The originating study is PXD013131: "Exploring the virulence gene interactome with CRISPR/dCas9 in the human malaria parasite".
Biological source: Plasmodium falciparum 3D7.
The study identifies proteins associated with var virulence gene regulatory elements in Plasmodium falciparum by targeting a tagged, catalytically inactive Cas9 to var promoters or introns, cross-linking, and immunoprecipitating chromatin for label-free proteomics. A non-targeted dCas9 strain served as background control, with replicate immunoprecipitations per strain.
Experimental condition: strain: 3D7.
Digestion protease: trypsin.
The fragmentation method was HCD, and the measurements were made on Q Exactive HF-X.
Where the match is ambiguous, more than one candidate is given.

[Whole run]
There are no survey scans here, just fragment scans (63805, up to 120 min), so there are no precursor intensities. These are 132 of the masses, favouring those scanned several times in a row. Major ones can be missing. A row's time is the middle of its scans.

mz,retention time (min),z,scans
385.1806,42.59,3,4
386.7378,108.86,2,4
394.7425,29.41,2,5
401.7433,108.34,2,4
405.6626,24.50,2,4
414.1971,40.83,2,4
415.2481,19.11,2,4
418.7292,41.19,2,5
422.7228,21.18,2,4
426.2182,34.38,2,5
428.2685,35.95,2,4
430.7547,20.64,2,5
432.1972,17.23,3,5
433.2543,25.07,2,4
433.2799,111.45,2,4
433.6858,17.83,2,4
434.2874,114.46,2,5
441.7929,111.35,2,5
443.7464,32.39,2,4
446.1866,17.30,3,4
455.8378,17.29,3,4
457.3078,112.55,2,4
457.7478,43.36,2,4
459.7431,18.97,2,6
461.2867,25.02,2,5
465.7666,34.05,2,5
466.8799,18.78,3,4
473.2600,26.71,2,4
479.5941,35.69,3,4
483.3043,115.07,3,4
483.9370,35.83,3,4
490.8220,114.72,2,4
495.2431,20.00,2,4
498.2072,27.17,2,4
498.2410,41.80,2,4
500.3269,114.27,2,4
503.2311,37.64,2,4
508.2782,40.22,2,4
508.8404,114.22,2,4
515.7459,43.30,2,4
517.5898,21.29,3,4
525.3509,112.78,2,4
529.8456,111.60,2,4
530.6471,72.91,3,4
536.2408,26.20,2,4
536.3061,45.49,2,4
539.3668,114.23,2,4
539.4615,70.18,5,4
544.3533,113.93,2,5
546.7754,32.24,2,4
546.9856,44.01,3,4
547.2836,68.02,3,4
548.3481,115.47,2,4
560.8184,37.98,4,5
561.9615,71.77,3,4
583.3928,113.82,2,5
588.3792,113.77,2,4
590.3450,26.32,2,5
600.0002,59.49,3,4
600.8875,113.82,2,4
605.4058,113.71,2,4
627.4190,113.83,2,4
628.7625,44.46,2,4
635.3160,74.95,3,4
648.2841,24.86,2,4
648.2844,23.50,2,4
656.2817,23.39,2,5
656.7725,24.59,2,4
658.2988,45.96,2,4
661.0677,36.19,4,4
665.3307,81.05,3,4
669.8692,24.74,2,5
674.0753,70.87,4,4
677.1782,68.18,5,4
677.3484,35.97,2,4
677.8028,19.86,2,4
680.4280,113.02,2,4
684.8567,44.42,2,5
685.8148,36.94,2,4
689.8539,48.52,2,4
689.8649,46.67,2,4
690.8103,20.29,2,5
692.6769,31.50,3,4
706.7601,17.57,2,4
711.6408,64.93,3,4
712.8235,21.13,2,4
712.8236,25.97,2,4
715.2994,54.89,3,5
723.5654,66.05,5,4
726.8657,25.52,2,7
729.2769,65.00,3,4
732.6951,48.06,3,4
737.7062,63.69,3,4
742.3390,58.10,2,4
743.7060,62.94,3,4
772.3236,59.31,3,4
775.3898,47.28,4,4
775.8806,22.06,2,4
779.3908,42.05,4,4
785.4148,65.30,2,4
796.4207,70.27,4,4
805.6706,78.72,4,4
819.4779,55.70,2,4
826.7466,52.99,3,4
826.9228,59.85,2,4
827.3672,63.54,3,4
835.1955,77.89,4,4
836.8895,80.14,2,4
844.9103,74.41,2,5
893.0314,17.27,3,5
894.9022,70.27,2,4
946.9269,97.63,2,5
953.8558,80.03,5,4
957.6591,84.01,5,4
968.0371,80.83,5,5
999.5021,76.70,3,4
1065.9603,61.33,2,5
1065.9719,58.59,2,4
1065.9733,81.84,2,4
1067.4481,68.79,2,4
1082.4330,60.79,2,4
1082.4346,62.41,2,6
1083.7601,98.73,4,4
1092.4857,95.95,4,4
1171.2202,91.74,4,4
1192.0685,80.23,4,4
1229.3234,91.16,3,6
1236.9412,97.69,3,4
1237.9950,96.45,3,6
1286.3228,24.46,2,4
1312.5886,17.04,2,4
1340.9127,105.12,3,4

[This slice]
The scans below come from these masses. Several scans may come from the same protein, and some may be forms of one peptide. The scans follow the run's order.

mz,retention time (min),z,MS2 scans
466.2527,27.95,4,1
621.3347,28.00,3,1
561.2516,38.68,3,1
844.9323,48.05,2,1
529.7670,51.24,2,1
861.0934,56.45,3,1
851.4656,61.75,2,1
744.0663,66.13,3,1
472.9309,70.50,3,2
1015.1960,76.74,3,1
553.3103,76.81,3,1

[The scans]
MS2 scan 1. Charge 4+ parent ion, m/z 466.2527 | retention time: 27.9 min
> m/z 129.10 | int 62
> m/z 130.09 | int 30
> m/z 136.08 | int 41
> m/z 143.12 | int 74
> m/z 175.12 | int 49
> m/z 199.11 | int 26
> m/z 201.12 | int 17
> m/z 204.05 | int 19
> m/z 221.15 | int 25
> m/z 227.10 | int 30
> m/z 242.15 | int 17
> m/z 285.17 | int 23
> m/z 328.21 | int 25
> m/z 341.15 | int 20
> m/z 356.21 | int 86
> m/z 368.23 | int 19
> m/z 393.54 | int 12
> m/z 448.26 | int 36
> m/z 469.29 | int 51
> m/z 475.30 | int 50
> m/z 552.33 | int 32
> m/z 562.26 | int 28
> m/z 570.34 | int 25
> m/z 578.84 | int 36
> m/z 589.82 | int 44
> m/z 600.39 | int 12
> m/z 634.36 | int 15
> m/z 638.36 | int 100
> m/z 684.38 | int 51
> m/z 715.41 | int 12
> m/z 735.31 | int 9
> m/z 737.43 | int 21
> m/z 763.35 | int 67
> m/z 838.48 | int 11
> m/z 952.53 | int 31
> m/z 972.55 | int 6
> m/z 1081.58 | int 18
Ion assignments: 175.12 -> y1 | 475.30 -> y4 | 638.36 -> y5 | 737.43 -> y6 | 838.48 -> y7 | 952.53 -> y8 | 589.82 -> y10^2 | 393.54 -> y10^3 | 285.17 -> b2 | 356.21 -> b3 | 469.29 -> b4 | 570.34 -> b5 | 684.38 -> b6 | 552.33 -> b5-H2O | 328.21 -> a3 | 199.11 -> int(PE-CO) | 201.12 -> int(TV) | 227.10 -> int(PE) | 341.15 -> int(NPE) | 136.08 -> Imm-Y
Suggested sequence: RQAITNPENTVYATKR
Match confidence: 99%
Alternatives: -
Protein: Heat shock protein 70 (PF3D7_1134000, Q8II24)

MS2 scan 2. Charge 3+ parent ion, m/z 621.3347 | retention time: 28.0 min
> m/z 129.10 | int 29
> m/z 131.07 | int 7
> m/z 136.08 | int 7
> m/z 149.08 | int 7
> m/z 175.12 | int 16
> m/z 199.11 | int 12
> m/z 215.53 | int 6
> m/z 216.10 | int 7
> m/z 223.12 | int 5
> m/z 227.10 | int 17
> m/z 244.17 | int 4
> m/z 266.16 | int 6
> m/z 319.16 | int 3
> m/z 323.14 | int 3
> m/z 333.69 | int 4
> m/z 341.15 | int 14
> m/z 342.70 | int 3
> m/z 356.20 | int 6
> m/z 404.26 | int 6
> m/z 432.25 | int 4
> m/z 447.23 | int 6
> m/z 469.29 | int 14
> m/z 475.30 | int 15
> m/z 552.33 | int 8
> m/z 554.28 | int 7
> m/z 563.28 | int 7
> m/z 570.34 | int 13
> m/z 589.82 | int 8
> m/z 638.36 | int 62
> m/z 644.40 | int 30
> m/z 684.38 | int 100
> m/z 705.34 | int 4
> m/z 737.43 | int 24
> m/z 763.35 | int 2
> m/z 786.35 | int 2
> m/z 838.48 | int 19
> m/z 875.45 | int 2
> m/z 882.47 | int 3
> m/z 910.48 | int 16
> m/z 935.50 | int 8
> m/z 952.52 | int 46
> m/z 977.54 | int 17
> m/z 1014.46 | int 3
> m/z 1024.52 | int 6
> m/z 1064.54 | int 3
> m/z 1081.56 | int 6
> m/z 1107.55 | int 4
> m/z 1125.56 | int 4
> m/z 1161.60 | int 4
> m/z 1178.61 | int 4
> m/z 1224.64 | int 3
The same neutral mass as scan 1, in a different charge state and at about the same time. Shared peaks include scan 1's b6, y1, y4, y5, y6, y7, y8 and y10^2.
Ion assignments: 175.12 -> y1 | 404.26 -> y3 | 475.30 -> y4 | 638.36 -> y5 | 737.43 -> y6 | 838.48 -> y7 | 952.52 -> y8 | 1081.56 -> y9 | 1178.61 -> y10 | 589.82 -> y10^2 | 356.20 -> b3 | 469.29 -> b4 | 570.34 -> b5 | 684.38 -> b6 | 342.70 -> b6^2 | 910.48 -> b8 | 1024.52 -> b9 | 1125.56 -> b10 | 563.28 -> b10^2 | 1224.64 -> b11 | 935.50 -> y8-NH3 | 1064.54 -> y9-NH3 | 1161.60 -> y10-NH3 | 552.33 -> b5-H2O | 333.69 -> b6-H2O^2 | 447.23 -> b8-NH3^2 | 1107.55 -> b10-H2O | 554.28 -> b10-H2O^2 | 199.11 -> int(PE-CO) | 216.10 -> int(TN) | 227.10 -> int(PE) | 323.14 -> int(NPE-H2O) | 341.15 -> int(NPE) | 136.08 -> Imm-Y
Suggested sequence: RQAITNPENTVYATKR
Match confidence: 99%
Alternatives: -
Protein: Heat shock protein 70 (PF3D7_1134000, Q8II24)

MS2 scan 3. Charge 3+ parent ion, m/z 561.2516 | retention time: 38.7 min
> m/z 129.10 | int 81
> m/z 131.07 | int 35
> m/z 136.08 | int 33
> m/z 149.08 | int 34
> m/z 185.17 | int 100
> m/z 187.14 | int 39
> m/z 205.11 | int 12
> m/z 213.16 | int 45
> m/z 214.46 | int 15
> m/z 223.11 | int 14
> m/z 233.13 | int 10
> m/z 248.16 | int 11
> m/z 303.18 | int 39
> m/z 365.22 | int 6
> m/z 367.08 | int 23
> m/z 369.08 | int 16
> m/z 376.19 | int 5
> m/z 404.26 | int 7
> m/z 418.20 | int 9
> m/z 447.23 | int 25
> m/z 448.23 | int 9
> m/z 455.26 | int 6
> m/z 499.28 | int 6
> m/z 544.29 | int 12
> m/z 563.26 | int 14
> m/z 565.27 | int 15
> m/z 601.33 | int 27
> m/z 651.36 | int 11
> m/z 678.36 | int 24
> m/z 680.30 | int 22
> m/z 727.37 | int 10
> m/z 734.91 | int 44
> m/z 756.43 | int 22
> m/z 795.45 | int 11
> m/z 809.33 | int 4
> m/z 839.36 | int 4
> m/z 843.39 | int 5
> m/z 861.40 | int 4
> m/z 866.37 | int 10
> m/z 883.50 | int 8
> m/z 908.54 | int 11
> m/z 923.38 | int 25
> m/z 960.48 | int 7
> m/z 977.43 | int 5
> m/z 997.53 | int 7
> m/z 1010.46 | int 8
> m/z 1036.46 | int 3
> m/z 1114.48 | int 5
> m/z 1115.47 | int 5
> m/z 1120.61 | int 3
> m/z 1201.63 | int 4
Ion assignments: 303.18 -> y2 | 418.20 -> y3 | 565.27 -> y4 | 680.30 -> y5 | 809.33 -> y6 | 866.37 -> y7 | 923.38 -> y8 | 1036.46 -> y9
Suggested sequence: ATNGNTSLGGEDFDQR
Match confidence: 90%
Alternatives: -
Protein: Heat shock protein 70 (PF3D7_1134000, Q8II24)

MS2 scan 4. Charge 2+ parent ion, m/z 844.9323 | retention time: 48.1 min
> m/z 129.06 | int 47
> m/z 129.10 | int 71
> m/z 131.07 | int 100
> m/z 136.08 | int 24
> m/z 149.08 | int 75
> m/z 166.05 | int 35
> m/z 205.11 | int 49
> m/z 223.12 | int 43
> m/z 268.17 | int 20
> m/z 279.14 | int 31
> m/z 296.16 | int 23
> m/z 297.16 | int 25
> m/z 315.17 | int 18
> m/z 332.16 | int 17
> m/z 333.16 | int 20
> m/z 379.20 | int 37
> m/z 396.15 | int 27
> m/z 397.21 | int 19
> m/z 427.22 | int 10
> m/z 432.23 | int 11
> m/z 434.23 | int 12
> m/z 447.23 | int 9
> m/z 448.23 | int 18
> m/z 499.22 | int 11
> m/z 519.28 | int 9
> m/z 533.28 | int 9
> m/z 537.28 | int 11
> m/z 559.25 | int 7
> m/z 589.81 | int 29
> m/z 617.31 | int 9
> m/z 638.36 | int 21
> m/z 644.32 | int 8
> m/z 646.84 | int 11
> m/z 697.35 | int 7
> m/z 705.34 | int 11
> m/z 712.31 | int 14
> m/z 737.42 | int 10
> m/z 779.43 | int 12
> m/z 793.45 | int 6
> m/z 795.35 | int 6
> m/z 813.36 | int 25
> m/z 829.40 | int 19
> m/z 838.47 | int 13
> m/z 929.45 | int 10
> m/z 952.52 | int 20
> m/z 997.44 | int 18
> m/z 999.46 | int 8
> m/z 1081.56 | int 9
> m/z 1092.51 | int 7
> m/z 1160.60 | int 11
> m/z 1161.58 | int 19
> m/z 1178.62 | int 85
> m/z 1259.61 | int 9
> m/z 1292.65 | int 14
Compared with scan 1, this peptide measures about 173.13 Da lighter. The peaks in common include scan 1's y5, y7, y8 and y10^2. Shifted by that mass: scan 1's b4 to 296.16 (b3 here), b5 to 397.21 (b4 here).
Ion assignments: 638.36 -> y5 | 737.42 -> y6 | 838.47 -> y7 | 952.52 -> y8 | 1081.56 -> y9 | 1178.62 -> y10 | 589.81 -> y10^2 | 1292.65 -> y11 | 646.84 -> y11^2 | 697.35 -> y12^2 | 296.16 -> b3 | 397.21 -> b4 | 1160.60 -> y10-H2O | 1161.58 -> y10-NH3 | 379.20 -> b4-H2O | 268.17 -> a3 | 297.16 -> int(NTV-H2O) | 315.17 -> int(NTV) | 136.08 -> Imm-Y
Suggested sequence: [-17.0265]-QAITNPENTVYATKR
Match confidence: 99%
Alternatives: -
Protein: Heat shock protein 70 (PF3D7_1134000, Q8II24)

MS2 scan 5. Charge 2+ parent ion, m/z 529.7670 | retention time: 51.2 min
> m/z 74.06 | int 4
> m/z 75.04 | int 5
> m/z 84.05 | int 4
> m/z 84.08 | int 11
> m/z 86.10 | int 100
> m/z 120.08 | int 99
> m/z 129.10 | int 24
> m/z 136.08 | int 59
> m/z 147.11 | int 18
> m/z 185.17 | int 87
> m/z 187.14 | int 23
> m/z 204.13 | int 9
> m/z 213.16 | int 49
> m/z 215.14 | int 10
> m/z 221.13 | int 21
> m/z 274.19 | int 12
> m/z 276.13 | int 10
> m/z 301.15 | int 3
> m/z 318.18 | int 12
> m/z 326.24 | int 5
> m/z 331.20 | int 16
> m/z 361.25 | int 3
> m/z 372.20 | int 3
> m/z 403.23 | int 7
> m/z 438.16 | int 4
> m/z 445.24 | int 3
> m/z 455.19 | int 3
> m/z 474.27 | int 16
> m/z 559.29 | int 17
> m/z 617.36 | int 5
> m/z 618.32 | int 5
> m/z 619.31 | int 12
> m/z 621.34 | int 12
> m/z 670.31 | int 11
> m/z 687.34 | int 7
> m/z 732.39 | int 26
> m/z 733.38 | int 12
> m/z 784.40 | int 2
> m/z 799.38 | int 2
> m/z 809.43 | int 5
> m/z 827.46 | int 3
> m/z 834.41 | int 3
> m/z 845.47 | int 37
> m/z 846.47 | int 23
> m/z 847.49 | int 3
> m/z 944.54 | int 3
Ion assignments: 147.11 -> y1 | 331.20 -> y3 | 445.24 -> y4 | 559.29 -> y5 | 687.34 -> y6 | 834.41 -> y7 | 372.20 -> b3 | 129.10 -> y1-H2O | 670.31 -> y6-NH3 | 84.05 -> a1 | 84.08 -> Imm-K-NH3 | 86.10 -> Imm-L/I | 120.08 -> Imm-F
Suggested sequence: [-17.0265]-QIFQNNPSK
Match confidence: 99%
Alternatives: -
Protein: Heat shock protein 70 (PF3D7_1134000, Q8II24)

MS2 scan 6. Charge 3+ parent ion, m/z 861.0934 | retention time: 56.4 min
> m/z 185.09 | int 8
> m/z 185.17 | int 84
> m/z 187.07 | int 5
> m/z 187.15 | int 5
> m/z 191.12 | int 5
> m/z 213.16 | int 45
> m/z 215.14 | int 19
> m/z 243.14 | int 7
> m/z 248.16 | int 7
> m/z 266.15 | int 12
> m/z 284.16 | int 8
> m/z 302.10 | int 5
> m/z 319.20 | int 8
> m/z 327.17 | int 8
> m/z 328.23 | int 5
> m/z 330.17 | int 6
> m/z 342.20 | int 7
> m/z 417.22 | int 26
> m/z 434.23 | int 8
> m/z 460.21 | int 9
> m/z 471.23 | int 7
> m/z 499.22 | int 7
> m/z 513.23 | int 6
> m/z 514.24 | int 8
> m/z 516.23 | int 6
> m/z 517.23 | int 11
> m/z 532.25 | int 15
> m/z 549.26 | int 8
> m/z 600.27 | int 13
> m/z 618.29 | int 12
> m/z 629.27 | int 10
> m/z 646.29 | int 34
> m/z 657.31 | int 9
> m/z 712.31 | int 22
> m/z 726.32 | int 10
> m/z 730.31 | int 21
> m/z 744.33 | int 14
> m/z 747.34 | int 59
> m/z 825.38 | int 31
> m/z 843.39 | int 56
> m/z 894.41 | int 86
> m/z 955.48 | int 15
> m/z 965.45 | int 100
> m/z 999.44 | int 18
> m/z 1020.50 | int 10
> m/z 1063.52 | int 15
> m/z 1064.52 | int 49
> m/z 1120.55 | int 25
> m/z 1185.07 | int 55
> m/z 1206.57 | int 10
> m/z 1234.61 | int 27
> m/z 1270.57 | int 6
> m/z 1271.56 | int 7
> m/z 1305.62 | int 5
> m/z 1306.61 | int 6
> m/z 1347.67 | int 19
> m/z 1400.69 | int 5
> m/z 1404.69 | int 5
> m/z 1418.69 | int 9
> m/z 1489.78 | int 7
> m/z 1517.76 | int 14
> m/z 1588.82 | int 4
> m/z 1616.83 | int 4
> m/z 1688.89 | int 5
Ion assignments: 417.22 -> y3 | 532.25 -> y4 | 646.29 -> y5 | 747.34 -> y6 | 894.41 -> y7 | 965.45 -> y8 | 1064.52 -> y9 | 1347.67 -> y12 | 955.48 -> y17^2 | 1063.52 -> y19^2 | 1120.55 -> y20^2 | 1185.07 -> y21^2 | 213.16 -> b2 | 342.20 -> b3 | 1234.61 -> b11 | 1418.69 -> b13 | 1517.76 -> b14 | 1616.83 -> b15 | 514.24 -> y4-H2O | 629.27 -> y5-NH3 | 730.31 -> y6-NH3 | 712.31 -> b7-NH3 | 1400.69 -> b13-H2O | 185.17 -> a2 | 1489.78 -> a14 | 185.09 -> int(PS) | 187.07 -> int(EG) | 215.14 -> int(IE-CO) | 243.14 -> int(IE) | 266.15 -> int(PSV-H2O) | 284.16 -> int(PSV)
Suggested sequence: VIENSEGFRTTPSVVAFTNDNQR
Match confidence: 99%
Alternatives: -
Protein: Heat shock protein 70 (PF3D7_1134000, Q8II24)

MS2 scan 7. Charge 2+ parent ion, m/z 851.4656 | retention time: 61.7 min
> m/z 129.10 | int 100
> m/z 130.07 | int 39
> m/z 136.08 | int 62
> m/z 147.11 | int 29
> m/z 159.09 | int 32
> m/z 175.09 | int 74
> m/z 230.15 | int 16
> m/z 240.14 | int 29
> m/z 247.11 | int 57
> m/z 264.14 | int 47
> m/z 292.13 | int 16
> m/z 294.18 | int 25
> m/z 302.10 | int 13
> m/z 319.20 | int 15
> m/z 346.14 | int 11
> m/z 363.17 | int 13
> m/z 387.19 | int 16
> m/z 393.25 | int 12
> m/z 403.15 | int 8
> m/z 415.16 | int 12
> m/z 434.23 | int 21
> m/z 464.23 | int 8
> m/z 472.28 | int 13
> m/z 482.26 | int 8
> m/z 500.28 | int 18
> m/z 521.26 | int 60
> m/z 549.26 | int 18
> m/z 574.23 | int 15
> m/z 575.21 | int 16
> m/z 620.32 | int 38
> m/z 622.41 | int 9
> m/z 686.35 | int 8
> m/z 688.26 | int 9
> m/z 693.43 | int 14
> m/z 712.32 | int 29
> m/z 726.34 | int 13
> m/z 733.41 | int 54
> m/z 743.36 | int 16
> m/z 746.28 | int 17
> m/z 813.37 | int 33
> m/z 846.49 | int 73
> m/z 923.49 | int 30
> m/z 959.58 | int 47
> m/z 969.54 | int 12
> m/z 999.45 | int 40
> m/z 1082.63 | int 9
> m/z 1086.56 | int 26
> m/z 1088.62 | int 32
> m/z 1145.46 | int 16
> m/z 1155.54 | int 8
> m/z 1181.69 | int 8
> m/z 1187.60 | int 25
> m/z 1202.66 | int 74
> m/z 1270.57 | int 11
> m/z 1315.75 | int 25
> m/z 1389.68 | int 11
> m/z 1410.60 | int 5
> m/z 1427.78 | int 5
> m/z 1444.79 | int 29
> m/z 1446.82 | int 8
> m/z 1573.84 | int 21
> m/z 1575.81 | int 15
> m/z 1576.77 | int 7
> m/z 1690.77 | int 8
Ion assignments: 464.23 -> y4 | 521.26 -> y5 | 620.32 -> y6 | 733.41 -> y7 | 846.49 -> y8 | 959.58 -> y9 | 1088.62 -> y10 | 1202.66 -> y11 | 1315.75 -> y12 | 1444.79 -> y13 | 1573.84 -> y14 | 387.19 -> b3 | 500.28 -> b4 | 743.36 -> b6 | 969.54 -> b8 | 1082.63 -> b9 | 1181.69 -> b10 | 1427.78 -> y13-NH3 | 240.14 -> b2-H2O | 482.26 -> b4-H2O | 726.34 -> b6-NH3 | 230.15 -> a2 | 472.28 -> a4
Suggested sequence: KEEINEIILVGGMTR
Match confidence: 99%
Alternatives: -
Protein: Heat shock protein 70 (PF3D7_1134000, Q8II24)

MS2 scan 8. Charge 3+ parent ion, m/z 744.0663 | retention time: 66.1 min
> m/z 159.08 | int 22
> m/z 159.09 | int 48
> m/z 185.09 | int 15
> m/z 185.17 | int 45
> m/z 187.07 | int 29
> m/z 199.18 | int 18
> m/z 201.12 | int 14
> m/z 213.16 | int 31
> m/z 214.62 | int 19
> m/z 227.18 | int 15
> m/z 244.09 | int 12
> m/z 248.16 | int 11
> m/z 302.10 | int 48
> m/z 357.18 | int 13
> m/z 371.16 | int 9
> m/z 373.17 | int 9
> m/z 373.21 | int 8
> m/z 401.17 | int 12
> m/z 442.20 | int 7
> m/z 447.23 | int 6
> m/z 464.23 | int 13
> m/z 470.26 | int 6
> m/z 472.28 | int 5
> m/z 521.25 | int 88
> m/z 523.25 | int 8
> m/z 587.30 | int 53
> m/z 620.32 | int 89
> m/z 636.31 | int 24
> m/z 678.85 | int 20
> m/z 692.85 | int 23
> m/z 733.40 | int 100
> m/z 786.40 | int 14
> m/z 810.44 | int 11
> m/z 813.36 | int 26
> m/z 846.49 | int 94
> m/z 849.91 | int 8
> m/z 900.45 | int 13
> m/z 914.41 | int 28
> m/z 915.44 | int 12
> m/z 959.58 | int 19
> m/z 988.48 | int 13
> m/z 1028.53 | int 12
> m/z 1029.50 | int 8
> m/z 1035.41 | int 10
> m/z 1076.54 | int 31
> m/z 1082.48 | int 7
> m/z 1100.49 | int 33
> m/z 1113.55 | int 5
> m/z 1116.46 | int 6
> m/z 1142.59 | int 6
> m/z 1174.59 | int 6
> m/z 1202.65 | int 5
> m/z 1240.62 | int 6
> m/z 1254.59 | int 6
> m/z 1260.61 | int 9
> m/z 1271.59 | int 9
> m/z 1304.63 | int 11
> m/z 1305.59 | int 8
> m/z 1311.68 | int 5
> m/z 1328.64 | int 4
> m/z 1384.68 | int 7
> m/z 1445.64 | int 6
Compared with scan 7, the neutral mass is about 528.26 Da heavier. The peaks in common include scan 7's y4, y5, y6, y7, y8, y9 and y11. Shifted by that mass: scan 7's b3 to 915.44 (b8 here), b4 to 1028.53 (b9 here).
Ion assignments: 464.23 -> y4 | 521.25 -> y5 | 620.32 -> y6 | 733.40 -> y7 | 846.49 -> y8 | 959.58 -> y9 | 1202.65 -> y11 | 187.07 -> b2 | 302.10 -> b3 | 401.17 -> b4 | 786.40 -> b7 | 915.44 -> b8 | 1028.53 -> b9 | 1142.59 -> b10 | 1271.59 -> b11 | 636.31 -> b11^2 | 1384.68 -> b12 | 692.85 -> b12^2 | 1254.59 -> b11-NH3 | 159.08 -> a2 | 373.17 -> a4 | 185.17 -> int(LV-CO) | 199.18 -> int(II-CO) | 213.16 -> int(LV) | 227.18 -> int(II) | 244.09 -> int(NE) | 357.18 -> int(EIN) | 470.26 -> int(INEI)
Suggested sequence: DADVKKEEINEIILVGGMTR
Match confidence: 99%
Alternatives: -
Protein: Heat shock protein 70 (PF3D7_1134000, Q8II24)

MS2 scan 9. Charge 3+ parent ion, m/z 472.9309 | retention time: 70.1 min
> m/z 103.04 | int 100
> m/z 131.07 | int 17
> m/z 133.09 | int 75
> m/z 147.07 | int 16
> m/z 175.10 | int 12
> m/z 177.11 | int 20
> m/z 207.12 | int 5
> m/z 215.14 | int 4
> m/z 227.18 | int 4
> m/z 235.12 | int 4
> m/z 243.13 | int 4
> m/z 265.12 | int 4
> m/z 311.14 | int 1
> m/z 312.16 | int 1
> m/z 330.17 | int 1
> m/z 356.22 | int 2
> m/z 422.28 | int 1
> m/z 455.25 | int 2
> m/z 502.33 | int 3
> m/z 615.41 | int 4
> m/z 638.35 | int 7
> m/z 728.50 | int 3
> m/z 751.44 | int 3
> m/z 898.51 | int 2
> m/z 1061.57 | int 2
Ion assignments: 422.28 -> y3 | 638.35 -> y5 | 751.44 -> y6 | 898.51 -> y7 | 1061.57 -> y8 | 227.18 -> b2 | 356.22 -> b3
Suggested sequence: ILEYFISEFKK
Match confidence: 90%
Alternatives: -
Protein: Heat shock protein 70 (PF3D7_1134000, Q8II24)

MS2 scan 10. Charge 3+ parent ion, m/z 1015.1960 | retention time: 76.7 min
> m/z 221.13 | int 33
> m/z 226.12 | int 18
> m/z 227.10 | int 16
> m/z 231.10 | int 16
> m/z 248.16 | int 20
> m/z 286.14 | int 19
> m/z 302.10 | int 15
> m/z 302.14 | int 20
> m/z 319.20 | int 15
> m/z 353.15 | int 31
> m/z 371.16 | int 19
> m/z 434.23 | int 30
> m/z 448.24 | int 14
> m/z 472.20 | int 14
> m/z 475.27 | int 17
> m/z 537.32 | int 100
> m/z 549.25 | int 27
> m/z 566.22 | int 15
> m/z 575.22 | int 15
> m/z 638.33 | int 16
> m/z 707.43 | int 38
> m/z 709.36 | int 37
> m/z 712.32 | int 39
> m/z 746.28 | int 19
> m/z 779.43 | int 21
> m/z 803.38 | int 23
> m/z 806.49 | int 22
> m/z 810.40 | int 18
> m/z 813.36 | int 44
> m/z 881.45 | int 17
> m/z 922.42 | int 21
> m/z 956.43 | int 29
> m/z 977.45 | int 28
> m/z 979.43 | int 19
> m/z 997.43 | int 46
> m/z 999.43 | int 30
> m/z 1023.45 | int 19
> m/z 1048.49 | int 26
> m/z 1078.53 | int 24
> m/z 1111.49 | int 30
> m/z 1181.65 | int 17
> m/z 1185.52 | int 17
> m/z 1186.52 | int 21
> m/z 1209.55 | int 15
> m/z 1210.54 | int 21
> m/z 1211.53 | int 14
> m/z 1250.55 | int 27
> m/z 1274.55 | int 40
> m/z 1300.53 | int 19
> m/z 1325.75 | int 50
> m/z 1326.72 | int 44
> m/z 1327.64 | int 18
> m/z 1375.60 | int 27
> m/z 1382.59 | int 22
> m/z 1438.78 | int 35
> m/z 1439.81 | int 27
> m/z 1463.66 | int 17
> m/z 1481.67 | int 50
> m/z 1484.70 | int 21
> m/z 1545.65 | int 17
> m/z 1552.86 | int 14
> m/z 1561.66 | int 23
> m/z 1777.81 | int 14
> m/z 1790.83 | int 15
Ion assignments: 537.32 -> y5 | 707.43 -> y7 | 806.49 -> y8 | 1181.65 -> y11 | 1325.75 -> y13 | 1438.78 -> y14 | 977.45 -> b8 | 1048.49 -> b9 | 1250.55 -> b11 | 803.38 -> b14^2
Suggested sequence: VFQGEREMASDNKLLGSFDLVGIPPAPR
Match confidence: 90%
Alternatives: -
Protein: Heat shock protein 70 (PF3D7_1134000, Q8II24)

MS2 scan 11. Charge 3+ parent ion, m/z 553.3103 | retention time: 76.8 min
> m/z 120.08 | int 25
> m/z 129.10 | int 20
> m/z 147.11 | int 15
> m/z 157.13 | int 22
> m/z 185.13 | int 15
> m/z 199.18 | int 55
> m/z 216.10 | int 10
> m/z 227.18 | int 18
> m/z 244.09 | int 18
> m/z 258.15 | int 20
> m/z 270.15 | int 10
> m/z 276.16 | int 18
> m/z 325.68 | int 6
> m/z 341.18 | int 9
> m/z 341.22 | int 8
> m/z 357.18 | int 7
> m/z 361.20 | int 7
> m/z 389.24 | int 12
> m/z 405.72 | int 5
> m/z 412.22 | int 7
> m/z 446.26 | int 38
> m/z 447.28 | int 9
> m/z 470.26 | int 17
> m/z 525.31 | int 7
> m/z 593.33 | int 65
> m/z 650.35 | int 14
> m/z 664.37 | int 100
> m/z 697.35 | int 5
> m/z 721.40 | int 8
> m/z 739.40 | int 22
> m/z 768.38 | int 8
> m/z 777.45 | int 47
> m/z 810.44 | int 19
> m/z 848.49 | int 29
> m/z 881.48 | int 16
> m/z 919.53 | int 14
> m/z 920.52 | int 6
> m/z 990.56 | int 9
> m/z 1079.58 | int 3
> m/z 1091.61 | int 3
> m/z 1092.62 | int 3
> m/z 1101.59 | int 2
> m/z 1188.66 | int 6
Ion assignments: 147.11 -> y1 | 446.26 -> y4 | 593.33 -> y5 | 664.37 -> y6 | 777.45 -> y7 | 848.49 -> y8 | 919.53 -> y9 | 990.56 -> y10 | 1091.61 -> y11 | 1188.66 -> y12 | 227.18 -> b2 | 341.22 -> b3 | 470.26 -> b4 | 739.40 -> b7 | 810.44 -> b8 | 881.48 -> b9 | 129.10 -> y1-H2O | 258.15 -> y2-H2O | 650.35 -> b6-H2O | 199.18 -> a2 | 157.13 -> int(AL-CO) | 185.13 -> int(AL) | 216.10 -> int(NE-CO) | 244.09 -> int(NE) | 270.15 -> int(PTA) | 341.18 -> int(PTAA) | 357.18 -> int(INE) | 412.22 -> int(PTAAA) | 525.31 -> int(PTAAAL) | 120.08 -> Imm-F | 1092.62 -> y11 isotope
Suggested sequence: IINEPTAAALAFGLEK
Match confidence: 99%
Alternatives: -
Protein: Heat shock protein 70 (PF3D7_1134000, Q8II24)

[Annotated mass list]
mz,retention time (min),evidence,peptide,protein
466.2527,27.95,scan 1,RQAITNPENTVYATKR,Heat shock protein 70 (Q8II24)
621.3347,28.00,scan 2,RQAITNPENTVYATKR,Heat shock protein 70 (Q8II24)
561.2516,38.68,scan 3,ATNGNTSLGGEDFDQR,Heat shock protein 70 (Q8II24)
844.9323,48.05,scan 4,[-17.0265]-QAITNPENTVYATKR,Heat shock protein 70 (Q8II24)
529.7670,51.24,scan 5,[-17.0265]-QIFQNNPSK,Heat shock protein 70 (Q8II24)
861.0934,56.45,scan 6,VIENSEGFRTTPSVVAFTNDNQR,Heat shock protein 70 (Q8II24)
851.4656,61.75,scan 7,KEEINEIILVGGMTR,Heat shock protein 70 (Q8II24)
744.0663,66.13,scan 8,DADVKKEEINEIILVGGMTR,Heat shock protein 70 (Q8II24)
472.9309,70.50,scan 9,ILEYFISEFKK,Heat shock protein 70 (Q8II24)
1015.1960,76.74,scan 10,VFQGEREMASDNKLLGSFDLVGIPPAPR,Heat shock protein 70 (Q8II24)
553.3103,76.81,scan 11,IINEPTAAALAFGLEK,Heat shock protein 70 (Q8II24)

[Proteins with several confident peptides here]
- Scans 1, 2, 3, 4, 5, 6, 7, 8, 9, 10 and 11: 10 peptides of Heat shock protein 70 (PF3D7_1134000, Q8II24). These scans cover residues 65-87, 95-110, 207-222, 254-280, 360-379, 389-397 and 474-501 of its 663 residues.